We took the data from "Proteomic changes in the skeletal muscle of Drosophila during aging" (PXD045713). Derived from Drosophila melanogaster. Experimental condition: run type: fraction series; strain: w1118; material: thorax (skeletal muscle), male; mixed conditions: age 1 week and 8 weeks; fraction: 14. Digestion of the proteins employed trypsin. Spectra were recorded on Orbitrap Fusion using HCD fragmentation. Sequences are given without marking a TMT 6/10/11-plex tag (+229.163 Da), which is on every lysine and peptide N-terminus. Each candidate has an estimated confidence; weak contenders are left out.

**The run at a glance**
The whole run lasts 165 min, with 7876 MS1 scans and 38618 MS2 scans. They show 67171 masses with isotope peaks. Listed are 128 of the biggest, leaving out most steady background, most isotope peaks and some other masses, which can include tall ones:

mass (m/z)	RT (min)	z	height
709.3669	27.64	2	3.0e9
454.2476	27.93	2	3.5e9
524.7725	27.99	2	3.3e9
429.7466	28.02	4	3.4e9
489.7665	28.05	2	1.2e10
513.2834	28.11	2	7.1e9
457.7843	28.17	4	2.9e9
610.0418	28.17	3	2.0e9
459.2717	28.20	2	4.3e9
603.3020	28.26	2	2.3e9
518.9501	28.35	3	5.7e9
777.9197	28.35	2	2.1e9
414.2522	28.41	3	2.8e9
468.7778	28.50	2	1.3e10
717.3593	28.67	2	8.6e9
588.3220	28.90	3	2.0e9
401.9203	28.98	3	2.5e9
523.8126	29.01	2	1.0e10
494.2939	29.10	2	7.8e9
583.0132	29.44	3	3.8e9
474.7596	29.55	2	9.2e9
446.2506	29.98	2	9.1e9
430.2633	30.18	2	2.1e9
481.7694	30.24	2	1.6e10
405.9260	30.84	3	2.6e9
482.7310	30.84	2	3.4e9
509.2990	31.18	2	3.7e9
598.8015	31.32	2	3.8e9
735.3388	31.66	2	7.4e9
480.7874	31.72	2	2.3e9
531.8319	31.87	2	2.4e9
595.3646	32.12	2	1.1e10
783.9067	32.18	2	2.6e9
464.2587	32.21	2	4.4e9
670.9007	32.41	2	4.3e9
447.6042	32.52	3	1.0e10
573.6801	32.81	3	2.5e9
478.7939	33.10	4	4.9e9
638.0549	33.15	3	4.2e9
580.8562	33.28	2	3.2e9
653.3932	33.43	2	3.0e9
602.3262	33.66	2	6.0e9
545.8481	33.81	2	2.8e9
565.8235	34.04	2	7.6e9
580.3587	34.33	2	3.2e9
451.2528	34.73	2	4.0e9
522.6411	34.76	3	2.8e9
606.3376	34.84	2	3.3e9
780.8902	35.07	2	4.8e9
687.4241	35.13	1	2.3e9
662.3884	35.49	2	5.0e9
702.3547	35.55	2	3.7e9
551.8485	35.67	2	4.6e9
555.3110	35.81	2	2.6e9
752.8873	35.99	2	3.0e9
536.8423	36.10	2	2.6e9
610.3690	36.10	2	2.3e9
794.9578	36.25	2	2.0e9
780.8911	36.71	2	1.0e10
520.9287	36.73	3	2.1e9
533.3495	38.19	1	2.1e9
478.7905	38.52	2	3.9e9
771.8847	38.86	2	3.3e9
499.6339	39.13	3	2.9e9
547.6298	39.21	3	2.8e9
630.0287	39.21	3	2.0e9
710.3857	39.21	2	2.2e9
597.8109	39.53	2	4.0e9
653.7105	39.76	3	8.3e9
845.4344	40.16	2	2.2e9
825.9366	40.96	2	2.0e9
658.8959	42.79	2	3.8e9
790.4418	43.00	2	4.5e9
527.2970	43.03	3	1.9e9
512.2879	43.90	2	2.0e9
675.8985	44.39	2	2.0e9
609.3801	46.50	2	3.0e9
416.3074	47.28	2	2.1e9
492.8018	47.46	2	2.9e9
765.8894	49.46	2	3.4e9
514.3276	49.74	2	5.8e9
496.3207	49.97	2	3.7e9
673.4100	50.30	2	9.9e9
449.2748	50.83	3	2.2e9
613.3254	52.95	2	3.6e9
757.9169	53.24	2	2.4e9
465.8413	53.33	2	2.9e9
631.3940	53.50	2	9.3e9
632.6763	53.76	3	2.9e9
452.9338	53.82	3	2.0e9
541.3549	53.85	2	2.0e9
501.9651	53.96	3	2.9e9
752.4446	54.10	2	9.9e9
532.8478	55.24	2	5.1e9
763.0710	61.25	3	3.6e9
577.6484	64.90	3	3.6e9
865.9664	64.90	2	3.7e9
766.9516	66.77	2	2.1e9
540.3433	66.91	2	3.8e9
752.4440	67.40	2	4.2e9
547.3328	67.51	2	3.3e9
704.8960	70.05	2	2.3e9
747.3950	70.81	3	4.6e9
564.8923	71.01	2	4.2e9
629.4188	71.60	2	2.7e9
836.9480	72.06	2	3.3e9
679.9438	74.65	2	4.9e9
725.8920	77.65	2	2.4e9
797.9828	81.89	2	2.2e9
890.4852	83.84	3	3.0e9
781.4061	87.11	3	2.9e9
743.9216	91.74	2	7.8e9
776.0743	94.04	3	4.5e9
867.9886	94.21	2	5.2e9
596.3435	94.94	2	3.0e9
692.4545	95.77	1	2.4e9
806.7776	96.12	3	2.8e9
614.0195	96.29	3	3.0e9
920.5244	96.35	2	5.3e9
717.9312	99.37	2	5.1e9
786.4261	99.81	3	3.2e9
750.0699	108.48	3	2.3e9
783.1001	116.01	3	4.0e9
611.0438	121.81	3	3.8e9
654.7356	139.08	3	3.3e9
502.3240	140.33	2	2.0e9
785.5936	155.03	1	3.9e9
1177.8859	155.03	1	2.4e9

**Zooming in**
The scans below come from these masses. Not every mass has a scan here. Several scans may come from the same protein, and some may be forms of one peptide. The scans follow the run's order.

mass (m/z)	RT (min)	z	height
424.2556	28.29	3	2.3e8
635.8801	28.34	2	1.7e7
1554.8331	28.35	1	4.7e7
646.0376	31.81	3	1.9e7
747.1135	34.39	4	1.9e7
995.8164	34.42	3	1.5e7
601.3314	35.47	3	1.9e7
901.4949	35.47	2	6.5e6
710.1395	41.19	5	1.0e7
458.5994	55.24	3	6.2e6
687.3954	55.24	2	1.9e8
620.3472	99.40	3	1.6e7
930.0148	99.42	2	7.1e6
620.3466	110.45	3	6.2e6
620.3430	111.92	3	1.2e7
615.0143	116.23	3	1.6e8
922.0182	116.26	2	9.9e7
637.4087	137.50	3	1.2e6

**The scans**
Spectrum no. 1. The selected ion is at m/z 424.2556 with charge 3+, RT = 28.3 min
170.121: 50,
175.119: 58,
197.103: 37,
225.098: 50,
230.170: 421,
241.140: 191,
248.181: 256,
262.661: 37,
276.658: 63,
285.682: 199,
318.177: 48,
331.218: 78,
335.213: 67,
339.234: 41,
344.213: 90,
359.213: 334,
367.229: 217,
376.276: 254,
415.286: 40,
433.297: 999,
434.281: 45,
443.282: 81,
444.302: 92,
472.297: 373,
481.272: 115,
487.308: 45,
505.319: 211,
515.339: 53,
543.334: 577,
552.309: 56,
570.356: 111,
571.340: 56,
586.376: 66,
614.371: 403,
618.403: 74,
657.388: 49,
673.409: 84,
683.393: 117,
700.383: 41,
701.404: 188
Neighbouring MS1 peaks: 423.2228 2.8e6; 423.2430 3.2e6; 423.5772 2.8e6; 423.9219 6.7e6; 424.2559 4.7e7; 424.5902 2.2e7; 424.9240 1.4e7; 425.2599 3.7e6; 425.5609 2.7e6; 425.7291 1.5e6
Marked peaks: 197.10 internal SH-CO | 225.10 internal SH | 230.17 cleaved tag | 285.68 y3^2+ | 331.22 a1 | 359.21 b1 | 376.28 y1 | 415.29 y2-H2O | 433.30 y2 | 444.30 a2 | 472.30 b2 | 515.34 a3 | 543.33 b3 | 570.36 y3 | 586.38 a4 | 614.37 b4 | 657.39 y4 | 673.41 a5 | 683.39 b5-H2O | 701.40 b5
Interpretation: EIAASHGK, probability 99%
Protein: LD24679p (Ar5, Q9VHX4)

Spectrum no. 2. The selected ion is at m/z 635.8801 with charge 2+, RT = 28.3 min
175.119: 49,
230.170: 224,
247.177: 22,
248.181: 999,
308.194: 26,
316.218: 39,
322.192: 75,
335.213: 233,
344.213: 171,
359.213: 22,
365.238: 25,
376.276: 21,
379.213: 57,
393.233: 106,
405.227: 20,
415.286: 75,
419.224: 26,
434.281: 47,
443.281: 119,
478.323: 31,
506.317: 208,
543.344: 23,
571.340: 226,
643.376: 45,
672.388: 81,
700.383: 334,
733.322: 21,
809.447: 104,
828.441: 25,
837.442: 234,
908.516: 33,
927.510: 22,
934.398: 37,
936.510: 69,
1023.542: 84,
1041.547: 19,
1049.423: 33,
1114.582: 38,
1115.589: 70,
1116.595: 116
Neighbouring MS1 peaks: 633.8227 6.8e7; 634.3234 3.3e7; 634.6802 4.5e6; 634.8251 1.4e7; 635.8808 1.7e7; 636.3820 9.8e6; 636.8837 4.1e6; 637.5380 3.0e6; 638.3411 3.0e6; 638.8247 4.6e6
Same neutral mass as scan 1, at another charge and at about the same time. Shared peaks include that scan's b1, b3 and y1.
Marked peaks: 230.17 cleaved tag | 359.21 b1 | 376.28 y1 | 415.29 y2-H2O | 543.34 b3
Interpretation: EIAASHGK, probability 90%
Protein: LD24679p (Ar5, Q9VHX4)

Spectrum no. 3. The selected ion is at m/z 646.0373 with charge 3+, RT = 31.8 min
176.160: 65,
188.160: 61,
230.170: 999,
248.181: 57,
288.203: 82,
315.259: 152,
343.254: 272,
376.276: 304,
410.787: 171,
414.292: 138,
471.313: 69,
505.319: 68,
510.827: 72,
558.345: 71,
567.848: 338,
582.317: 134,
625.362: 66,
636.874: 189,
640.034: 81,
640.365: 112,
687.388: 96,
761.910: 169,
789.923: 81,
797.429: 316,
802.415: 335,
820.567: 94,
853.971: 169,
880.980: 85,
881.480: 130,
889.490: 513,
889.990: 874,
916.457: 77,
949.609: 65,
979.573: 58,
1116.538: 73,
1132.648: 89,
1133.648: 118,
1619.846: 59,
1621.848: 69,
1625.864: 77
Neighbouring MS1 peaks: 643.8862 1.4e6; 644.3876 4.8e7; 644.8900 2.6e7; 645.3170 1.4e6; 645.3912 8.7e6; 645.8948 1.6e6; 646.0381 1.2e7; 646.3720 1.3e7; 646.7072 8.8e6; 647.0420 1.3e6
Marked peaks: 230.17 cleaved tag | 315.26 a1 | 343.25 b1 | 376.28 y1 | 410.79 y3^2+ | 414.29 b2 | 471.31 b3 | 510.83 y5^2+ | 558.35 b4 | 567.85 y6^2+ | 625.36 y7^2+ | 640.03 p-H2O^3+ | 640.37 p-NH3^3+ | 687.39 b5 | 761.91 y10^2+ | 797.43 y11^2+ | 802.42 b6 | 820.57 y3 | 916.46 b7 | 949.61 y4 | 1116.54 b9
Interpretation: LAGSEDNAESKK, probability 99%
Protein: ribose-phosphate diphosphokinase (Prps, Q9VT33)

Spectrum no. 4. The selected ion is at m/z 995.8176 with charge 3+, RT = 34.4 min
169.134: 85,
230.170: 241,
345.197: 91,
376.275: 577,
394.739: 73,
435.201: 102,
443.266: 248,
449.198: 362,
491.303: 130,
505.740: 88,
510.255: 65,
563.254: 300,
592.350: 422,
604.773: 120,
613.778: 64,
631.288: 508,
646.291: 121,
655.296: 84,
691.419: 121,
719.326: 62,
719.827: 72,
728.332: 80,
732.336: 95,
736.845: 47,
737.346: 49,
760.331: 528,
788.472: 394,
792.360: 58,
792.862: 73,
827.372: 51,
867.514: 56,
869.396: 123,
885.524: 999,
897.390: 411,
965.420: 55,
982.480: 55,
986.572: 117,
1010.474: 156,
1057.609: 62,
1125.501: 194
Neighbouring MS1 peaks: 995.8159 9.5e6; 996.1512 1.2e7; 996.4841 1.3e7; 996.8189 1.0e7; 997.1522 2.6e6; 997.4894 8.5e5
Marked peaks: 230.17 cleaved tag | 345.20 b1 | 376.28 y1 | 394.74 y5^2+ | 443.27 y6^2+ | 449.20 b6^2+ | 491.30 y2 | 505.74 b7^2+ | 510.26 internal PPVTD | 563.25 b8^2+ | 592.35 y3 | 604.77 b9-H2O^2+ | 613.78 b9^2+ | 631.29 b4 | 655.30 b10-H2O^2+ | 691.42 y4 | 719.33 b11-H2O^2+ | 719.83 b11-H2O^2+ 13C | 728.33 b11^2+ | 732.34 a5 | 760.33 b5 | 788.47 y5 | 792.36 b12^2+ | 792.86 b12^2+ 13C | 867.51 y6-H2O | 869.40 a6 | 885.52 y6 | 897.39 b6 | 982.48 a7 | 986.57 y7 | 1010.47 b7 | 1057.61 y8 | 1125.50 b8
Interpretation: DNGDEHIDTTQQSEEATPPVTDK, probability 99%
Protein: Fasciclin 3, isoform C (Fas3, Q8INX7)

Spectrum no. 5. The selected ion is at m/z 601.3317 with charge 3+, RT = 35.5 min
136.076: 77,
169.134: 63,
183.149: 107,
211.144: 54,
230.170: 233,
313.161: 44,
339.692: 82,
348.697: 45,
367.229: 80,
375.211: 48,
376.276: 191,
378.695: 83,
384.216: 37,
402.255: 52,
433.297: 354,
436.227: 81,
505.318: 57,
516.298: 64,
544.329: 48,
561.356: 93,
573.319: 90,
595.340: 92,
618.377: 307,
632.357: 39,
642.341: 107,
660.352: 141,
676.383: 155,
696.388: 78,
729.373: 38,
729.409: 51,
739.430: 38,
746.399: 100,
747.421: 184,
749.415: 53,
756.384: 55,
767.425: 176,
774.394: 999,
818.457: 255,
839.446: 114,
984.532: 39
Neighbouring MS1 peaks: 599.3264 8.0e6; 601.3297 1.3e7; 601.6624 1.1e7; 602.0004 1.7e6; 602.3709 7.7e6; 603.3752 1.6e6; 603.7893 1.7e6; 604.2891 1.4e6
Marked peaks: 136.08 imm. Y | 230.17 cleaved tag | 339.69 b4-H2O^2+ | 348.70 b4^2+ | 367.23 b1 | 375.21 b5-H2O^2+ | 376.28 y1 | 384.22 b5^2+ | 505.32 y2 | 595.34 b3 | 676.38 y4 | 696.39 b4 | 739.43 a5 | 749.42 b5-H2O | 767.43 b5 | 839.45 y5
Interpretation: HIDTAPVYGNEK, probability 99%
Protein: LD24679p (Ar5, Q9VHX4)

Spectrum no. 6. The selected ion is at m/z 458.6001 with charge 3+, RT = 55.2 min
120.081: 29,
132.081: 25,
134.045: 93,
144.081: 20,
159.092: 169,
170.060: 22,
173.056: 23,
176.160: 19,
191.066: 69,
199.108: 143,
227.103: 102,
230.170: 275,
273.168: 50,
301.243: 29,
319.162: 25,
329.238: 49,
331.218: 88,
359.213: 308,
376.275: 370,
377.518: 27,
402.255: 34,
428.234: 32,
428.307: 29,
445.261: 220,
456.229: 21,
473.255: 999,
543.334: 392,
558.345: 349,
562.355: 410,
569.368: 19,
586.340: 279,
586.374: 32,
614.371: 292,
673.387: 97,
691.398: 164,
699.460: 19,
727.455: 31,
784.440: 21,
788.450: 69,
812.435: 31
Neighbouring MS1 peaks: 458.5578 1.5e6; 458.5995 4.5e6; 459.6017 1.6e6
Marked peaks: 159.09 imm. W | 199.11 internal PE-CO | 227.10 internal PE | 230.17 cleaved tag | 273.17 y2-NH3^2+ | 331.22 a1 | 359.21 b1 | 376.28 y1 | 445.26 a2 | 456.23 b2-NH3 | 473.26 b2 | 558.35 a3 | 562.36 y2 | 586.34 b3 | 673.39 y3-H2O | 691.40 y3 | 784.44 a5 | 788.45 y4 | 812.44 b5
Interpretation: ENIPEWK, probability 99%
Protein: ribose-phosphate diphosphokinase (Prps, Q9VT33)

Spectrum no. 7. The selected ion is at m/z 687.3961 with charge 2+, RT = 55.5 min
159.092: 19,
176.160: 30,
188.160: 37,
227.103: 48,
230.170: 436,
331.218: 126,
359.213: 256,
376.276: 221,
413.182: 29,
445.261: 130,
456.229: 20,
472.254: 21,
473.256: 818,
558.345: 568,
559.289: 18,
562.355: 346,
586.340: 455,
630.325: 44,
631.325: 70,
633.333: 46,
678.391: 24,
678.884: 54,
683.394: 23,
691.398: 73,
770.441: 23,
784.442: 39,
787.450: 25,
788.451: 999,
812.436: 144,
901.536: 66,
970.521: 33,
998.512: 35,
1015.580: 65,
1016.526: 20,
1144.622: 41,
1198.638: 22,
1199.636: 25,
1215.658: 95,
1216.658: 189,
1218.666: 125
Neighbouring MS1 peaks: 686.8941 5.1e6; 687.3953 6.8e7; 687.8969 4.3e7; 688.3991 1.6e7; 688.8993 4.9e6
The same neutral mass as scan 6, at another charge and at about the same time. Recurring here: that scan's b1, b2, b3, b5, y1, y2, y3 and y4.
Marked peaks: 159.09 imm. W | 227.10 internal PE | 230.17 cleaved tag | 331.22 a1 | 359.21 b1 | 376.28 y1 | 413.18 internal PEW | 445.26 a2 | 456.23 b2-NH3 | 473.26 b2 | 558.35 a3 | 562.36 y2 | 586.34 b3 | 678.39 p-H2O^2+ | 678.88 p-NH3^2+ | 683.39 b4 | 691.40 y3 | 770.44 y4-H2O | 784.44 a5 | 788.45 y4 | 812.44 b5 | 901.54 y5 | 970.52 a6 | 998.51 b6 | 1015.58 y6
Interpretation: ENIPEWK, probability 99%
Protein: ribose-phosphate diphosphokinase (Prps, Q9VT33)

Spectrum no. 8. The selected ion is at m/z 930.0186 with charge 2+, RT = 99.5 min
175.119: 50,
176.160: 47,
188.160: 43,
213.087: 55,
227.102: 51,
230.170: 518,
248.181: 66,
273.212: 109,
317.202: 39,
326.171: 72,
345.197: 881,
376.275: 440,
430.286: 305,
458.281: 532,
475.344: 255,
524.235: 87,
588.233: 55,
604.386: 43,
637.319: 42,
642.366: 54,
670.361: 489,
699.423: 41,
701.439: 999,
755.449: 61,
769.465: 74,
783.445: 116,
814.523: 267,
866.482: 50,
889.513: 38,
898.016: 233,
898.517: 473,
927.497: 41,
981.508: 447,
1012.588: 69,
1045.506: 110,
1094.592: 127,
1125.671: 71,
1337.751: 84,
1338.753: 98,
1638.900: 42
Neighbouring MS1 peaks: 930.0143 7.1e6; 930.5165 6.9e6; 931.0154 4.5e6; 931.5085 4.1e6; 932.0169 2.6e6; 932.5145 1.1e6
Marked peaks: 213.09 internal PD | 227.10 internal PE | 230.17 cleaved tag | 317.20 a1 | 326.17 internal LPD | 345.20 b1 | 376.28 y1 | 430.29 a2 | 458.28 b2 | 475.34 y2 | 588.23 internal PDLM(+15.99)D | 604.39 y3 | 642.37 a4 | 670.36 b4 | 701.44 y4 | 755.45 a5 | 783.45 b5 | 814.52 y5 | 866.48 b6-CH4SO | 898.02 p-CH4SO^2+ | 898.52 p-CH4SO^2+ 13C | 981.51 b7-CH4SO | 1012.59 y7-CH4SO | 1045.51 b7 | 1094.59 b8-CH4SO | 1125.67 y8-CH4SO | 1337.75 y10-CH4SO | 1338.75 y10-CH4SO 13C
Interpretation: DLPDLM(+15.99)DIPEVK, probability 99%
Protein: LD24679p (Ar5, Q9VHX4)

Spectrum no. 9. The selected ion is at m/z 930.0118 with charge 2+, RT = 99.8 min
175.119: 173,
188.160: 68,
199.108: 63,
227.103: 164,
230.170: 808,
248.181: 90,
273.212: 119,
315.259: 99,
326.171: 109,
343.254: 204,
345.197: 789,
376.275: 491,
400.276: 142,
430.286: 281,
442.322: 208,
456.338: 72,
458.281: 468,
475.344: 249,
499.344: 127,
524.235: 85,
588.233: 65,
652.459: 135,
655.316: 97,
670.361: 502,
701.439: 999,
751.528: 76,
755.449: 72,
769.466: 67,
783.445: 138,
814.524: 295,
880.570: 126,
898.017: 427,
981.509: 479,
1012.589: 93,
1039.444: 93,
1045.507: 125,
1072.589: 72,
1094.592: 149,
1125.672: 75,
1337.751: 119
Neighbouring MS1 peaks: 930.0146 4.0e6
Same precursor as scan 8 and at about the same time. Shared peaks include that scan's b2, b4, b5, b7, y1, y2, y4 and y5.
Marked peaks: 199.11 internal PE-CO | 227.10 internal PE | 230.17 cleaved tag | 326.17 internal LPD | 345.20 b1 | 376.28 y1 | 430.29 a2 | 458.28 b2 | 475.34 y2 | 588.23 internal PDLM(+15.99)D | 670.36 b4 | 701.44 y4 | 755.45 a5 | 783.45 b5 | 814.52 y5 | 898.02 p-CH4SO^2+ | 981.51 b7-CH4SO | 1012.59 y7-CH4SO | 1045.51 b7 | 1094.59 b8-CH4SO | 1125.67 y8-CH4SO | 1337.75 y10-CH4SO
Interpretation: DLPDLM(+15.99)DIPEVK, probability 99%
Protein: LD24679p (Ar5, Q9VHX4)

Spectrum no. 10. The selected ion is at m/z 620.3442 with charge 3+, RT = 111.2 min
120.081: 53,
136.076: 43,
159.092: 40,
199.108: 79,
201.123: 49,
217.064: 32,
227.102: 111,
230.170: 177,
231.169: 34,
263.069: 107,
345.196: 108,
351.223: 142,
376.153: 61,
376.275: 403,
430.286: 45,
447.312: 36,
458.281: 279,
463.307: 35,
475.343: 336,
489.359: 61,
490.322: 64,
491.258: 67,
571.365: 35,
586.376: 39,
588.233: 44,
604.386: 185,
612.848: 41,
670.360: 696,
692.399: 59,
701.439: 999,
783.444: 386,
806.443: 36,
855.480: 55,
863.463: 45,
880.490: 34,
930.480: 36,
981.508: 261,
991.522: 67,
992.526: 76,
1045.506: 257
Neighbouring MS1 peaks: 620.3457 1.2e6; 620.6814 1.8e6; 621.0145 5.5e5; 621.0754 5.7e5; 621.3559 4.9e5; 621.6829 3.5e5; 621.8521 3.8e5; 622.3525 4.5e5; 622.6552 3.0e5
Same neutral mass as scan 9, at another charge, but 11 min later. Shared peaks include scan 9's b1, b2, b4, b5, b7, y1, y2 and y4.
Marked peaks: 199.11 internal PE-CO | 227.10 internal PE | 230.17 cleaved tag | 263.07 internal M(+15.99)D | 345.20 b1 | 351.22 y4^2+ | 376.15 internal DLM(+15.99) | 376.28 y1 | 430.29 a2 | 458.28 b2 | 475.34 y2 | 586.38 y3-H2O | 588.23 internal PDLM(+15.99)D | 604.39 y3 | 670.36 b4 | 701.44 y4 | 783.44 b5 | 930.48 b6 | 981.51 b7-CH4SO | 1045.51 b7
Interpretation: DLPDLM(+15.99)DIPEVK, probability 99%
Protein: LD24679p (Ar5, Q9VHX4)

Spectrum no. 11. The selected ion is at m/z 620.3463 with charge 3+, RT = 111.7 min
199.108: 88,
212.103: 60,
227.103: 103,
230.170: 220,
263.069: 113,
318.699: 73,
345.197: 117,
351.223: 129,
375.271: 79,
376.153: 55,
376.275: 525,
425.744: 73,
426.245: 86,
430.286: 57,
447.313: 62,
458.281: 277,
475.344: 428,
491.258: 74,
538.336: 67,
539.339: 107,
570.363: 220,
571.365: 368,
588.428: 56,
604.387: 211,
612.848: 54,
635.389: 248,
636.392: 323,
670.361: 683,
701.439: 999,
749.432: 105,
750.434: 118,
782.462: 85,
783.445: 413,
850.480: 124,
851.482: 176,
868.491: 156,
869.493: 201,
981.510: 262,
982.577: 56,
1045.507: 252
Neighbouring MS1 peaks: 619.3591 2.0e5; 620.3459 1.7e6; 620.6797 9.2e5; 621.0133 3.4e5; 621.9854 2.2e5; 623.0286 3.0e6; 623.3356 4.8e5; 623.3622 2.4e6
The same neutral mass as scan 8, at another charge, but 12 min later. Shared peaks include that scan's b2, b4, b5, b7, y1, y2, y3 and y4.
Marked peaks: 199.11 internal PE-CO | 227.10 internal PE | 230.17 cleaved tag | 263.07 internal M(+15.99)D | 345.20 b1 | 351.22 y4^2+ | 376.15 internal DLM(+15.99) | 376.28 y1 | 430.29 a2 | 458.28 b2 | 475.34 y2 | 604.39 y3 | 670.36 b4 | 701.44 y4 | 783.45 b5 | 981.51 b7-CH4SO | 1045.51 b7
Interpretation: DLPDLM(+15.99)DIPEVK, probability 99%
Protein: LD24679p (Ar5, Q9VHX4)

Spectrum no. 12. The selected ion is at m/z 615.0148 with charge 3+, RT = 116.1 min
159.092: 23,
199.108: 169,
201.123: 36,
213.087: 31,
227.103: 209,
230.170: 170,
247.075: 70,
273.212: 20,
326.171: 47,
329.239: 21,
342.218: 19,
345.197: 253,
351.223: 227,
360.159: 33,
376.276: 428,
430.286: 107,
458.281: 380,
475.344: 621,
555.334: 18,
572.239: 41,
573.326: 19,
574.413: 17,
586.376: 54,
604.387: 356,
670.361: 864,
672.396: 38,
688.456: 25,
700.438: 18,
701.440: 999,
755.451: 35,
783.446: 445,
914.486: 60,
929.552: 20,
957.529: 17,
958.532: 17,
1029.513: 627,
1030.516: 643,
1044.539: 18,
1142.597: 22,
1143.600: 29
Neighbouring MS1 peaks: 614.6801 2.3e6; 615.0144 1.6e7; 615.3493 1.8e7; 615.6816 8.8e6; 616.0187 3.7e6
Compared with scan 9, this peptide measures about 15.99 Da lighter. Shared peaks include that scan's b1, b2, b4, b5, y1, y2 and y4. Shifted by that mass: scan 9's b7 to 1029.51.
Marked peaks: 199.11 internal PE-CO | 213.09 internal PD | 227.10 internal PE | 230.17 cleaved tag | 247.08 internal MD | 326.17 internal LPD | 342.22 y4-H2O^2+ | 345.20 b1 | 351.22 y4^2+ | 360.16 internal DLM | 376.28 y1 | 430.29 a2 | 458.28 b2 | 475.34 y2 | 555.33 b3 | 572.24 internal PDLMD | 586.38 y3-H2O | 604.39 y3 | 670.36 b4 | 701.44 y4 | 755.45 a5 | 783.45 b5 | 914.49 b6 | 929.55 y6 | 1029.51 b7 | 1030.52 b7 13C | 1142.60 b8 | 1143.60 b8 13C
Interpretation: DLPDLMDIPEVK, probability 99%
Protein: LD24679p (Ar5, Q9VHX4)

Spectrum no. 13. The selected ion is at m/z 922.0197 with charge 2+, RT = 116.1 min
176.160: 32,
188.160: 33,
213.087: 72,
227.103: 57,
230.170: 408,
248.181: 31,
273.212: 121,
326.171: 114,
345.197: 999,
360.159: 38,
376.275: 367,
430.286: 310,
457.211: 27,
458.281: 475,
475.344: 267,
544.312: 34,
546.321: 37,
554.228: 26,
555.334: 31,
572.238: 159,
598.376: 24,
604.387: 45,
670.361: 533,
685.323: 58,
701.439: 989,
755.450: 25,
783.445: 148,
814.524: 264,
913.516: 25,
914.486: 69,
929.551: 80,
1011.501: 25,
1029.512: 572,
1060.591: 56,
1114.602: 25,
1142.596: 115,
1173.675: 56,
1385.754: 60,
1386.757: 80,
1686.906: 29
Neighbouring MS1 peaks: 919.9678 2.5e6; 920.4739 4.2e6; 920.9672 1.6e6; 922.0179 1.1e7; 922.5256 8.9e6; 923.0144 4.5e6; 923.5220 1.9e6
Same neutral mass as scan 12, at another charge and at about the same time. The peaks in common include scan 12's b6, b7, b8, y1, y2, y3, y4 and y6.
Marked peaks: 213.09 internal PD | 227.10 internal PE | 230.17 cleaved tag | 326.17 internal LPD | 345.20 b1 | 360.16 internal DLM | 376.28 y1 | 430.29 a2 | 457.21 internal PDLM | 458.28 b2 | 475.34 y2 | 555.33 b3 | 572.24 internal PDLMD | 604.39 y3 | 670.36 b4 | 685.32 internal PDLMDI | 701.44 y4 | 755.45 a5 | 783.45 b5 | 814.52 y5 | 914.49 b6 | 929.55 y6 | 1011.50 b7-H2O | 1029.51 b7 | 1060.59 y7 | 1114.60 a8 | 1142.60 b8 | 1173.68 y8 | 1385.75 y10 | 1386.76 y10 13C
Interpretation: DLPDLMDIPEVK, probability 99%
Protein: LD24679p (Ar5, Q9VHX4)

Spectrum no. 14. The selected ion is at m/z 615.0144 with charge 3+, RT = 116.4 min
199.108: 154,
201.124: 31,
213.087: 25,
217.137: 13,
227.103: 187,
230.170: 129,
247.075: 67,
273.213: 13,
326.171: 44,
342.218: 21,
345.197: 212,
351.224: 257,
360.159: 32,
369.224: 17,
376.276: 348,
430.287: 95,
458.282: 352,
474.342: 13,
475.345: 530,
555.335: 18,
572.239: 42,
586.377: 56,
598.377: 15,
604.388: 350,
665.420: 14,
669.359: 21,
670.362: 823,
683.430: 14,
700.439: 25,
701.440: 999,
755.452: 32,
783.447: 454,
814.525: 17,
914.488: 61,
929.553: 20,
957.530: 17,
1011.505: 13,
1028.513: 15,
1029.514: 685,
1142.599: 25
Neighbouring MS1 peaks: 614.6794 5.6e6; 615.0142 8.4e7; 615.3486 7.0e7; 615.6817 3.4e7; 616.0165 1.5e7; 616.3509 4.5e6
Same precursor as scan 12 and at about the same time. The peaks in common include scan 12's b7, b8, y1, y2, y3, y4, y4^2+ and y6.
Marked peaks: 199.11 internal PE-CO | 213.09 internal PD | 227.10 internal PE | 230.17 cleaved tag | 247.08 internal MD | 326.17 internal LPD | 342.22 y4-H2O^2+ | 345.20 b1 | 351.22 y4^2+ | 360.16 internal DLM | 376.28 y1 | 430.29 a2 | 458.28 b2 | 475.35 y2 | 555.34 b3 | 572.24 internal PDLMD | 586.38 y3-H2O | 604.39 y3 | 670.36 b4 | 683.43 y4-H2O | 701.44 y4 | 755.45 a5 | 783.45 b5 | 814.53 y5 | 914.49 b6 | 929.55 y6 | 1011.51 b7-H2O | 1029.51 b7 | 1142.60 b8
Interpretation: DLPDLMDIPEVK, probability 99%
Protein: LD24679p (Ar5, Q9VHX4)

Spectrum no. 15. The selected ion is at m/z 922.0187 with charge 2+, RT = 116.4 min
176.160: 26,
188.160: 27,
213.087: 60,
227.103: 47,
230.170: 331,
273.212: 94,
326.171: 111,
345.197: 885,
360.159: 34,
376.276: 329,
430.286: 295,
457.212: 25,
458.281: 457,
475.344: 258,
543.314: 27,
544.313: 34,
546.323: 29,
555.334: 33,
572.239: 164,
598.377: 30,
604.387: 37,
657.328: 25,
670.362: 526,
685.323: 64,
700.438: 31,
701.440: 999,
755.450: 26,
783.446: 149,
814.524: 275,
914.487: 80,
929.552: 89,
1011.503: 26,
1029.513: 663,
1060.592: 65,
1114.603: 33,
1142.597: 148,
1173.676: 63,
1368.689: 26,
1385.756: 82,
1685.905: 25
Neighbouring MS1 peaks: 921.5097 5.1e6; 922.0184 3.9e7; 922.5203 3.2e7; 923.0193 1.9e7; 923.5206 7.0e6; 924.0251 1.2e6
Same neutral mass as scan 12, in a different charge state and at about the same time. Shared peaks include scan 12's b6, b7, b8, y1, y2, y3, y4 and y6.
Marked peaks: 213.09 internal PD | 227.10 internal PE | 230.17 cleaved tag | 326.17 internal LPD | 345.20 b1 | 360.16 internal DLM | 376.28 y1 | 430.29 a2 | 457.21 internal PDLM | 458.28 b2 | 475.34 y2 | 555.33 b3 | 572.24 internal PDLMD | 604.39 y3 | 670.36 b4 | 685.32 internal PDLMDI | 701.44 y4 | 755.45 a5 | 783.45 b5 | 814.52 y5 | 914.49 b6 | 929.55 y6 | 1011.50 b7-H2O | 1029.51 b7 | 1060.59 y7 | 1114.60 a8 | 1142.60 b8 | 1173.68 y8 | 1368.69 b10 | 1385.76 y10
Interpretation: DLPDLMDIPEVK, probability 99%
Protein: LD24679p (Ar5, Q9VHX4)

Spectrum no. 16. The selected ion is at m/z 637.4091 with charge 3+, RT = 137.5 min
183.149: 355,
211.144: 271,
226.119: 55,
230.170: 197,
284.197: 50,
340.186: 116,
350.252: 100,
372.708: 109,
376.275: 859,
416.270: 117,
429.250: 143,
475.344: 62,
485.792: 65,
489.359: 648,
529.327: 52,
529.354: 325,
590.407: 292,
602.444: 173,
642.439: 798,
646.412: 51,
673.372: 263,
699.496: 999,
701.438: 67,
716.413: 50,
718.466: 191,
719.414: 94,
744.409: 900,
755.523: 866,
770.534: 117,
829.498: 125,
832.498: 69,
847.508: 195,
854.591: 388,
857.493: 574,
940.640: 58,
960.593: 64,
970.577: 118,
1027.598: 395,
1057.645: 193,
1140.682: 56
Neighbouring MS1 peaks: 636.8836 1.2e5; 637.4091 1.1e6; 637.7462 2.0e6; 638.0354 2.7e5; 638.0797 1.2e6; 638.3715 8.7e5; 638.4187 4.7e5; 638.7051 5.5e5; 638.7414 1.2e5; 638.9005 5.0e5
Marked peaks: 183.15 internal PL-CO | 211.14 internal PL | 230.17 cleaved tag | 284.20 internal ILG | 350.25 y4^2+ | 376.28 y1 | 489.36 y2 | 602.44 y3 | 673.37 b5 | 699.50 y4 | 716.41 a6 | 744.41 b6 | 770.53 y5 | 829.50 a7 | 857.49 b7 | 940.64 y7 | 970.58 b8 | 1027.60 b9 | 1140.68 b10
Interpretation: LSGGEAILGLAPLIK, probability 99%
Protein: High-affinity choline transporter 1 (ChT, Q9VE46)

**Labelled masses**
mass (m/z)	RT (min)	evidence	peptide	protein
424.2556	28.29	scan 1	EIAASHGK	Ar5
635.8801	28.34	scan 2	EIAASHGK	Ar5
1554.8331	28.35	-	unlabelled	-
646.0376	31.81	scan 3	LAGSEDNAESKK	Prps
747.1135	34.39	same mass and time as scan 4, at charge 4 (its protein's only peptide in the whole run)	DNGDEHIDTTQQSEEATPPVTDK	Fas3 (rests on one peptide)
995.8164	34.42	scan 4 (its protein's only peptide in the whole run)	DNGDEHIDTTQQSEEATPPVTDK	Fas3 (rests on one peptide)
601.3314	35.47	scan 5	HIDTAPVYGNEK	Ar5
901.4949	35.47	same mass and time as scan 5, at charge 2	HIDTAPVYGNEK	Ar5
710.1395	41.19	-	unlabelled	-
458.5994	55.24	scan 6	ENIPEWK	Prps
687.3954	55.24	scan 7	ENIPEWK	Prps
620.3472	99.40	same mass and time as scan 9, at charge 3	DLPDLM(+15.99)DIPEVK	Ar5
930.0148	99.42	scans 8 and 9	DLPDLM(+15.99)DIPEVK	Ar5
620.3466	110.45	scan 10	DLPDLM(+15.99)DIPEVK	Ar5
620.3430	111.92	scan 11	DLPDLM(+15.99)DIPEVK	Ar5
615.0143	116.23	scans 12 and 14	DLPDLMDIPEVK	Ar5
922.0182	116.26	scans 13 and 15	DLPDLMDIPEVK	Ar5
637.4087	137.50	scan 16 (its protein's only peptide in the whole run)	LSGGEAILGLAPLIK	ChT (rests on one peptide)

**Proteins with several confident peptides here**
- Scans 1, 2, 5, 8, 9, 10, 11, 12, 13, 14 and 15: 3 peptides of LD24679p (Ar5, Q9VHX4). These scans cover residues 44-55 and 232-251 of its 329 residues.
- Scans 3, 6 and 7: 2 peptides of ribose-phosphate diphosphokinase (Prps, Q9VT33). These scans cover residues 150-161 and 227-233 of its 388 residues.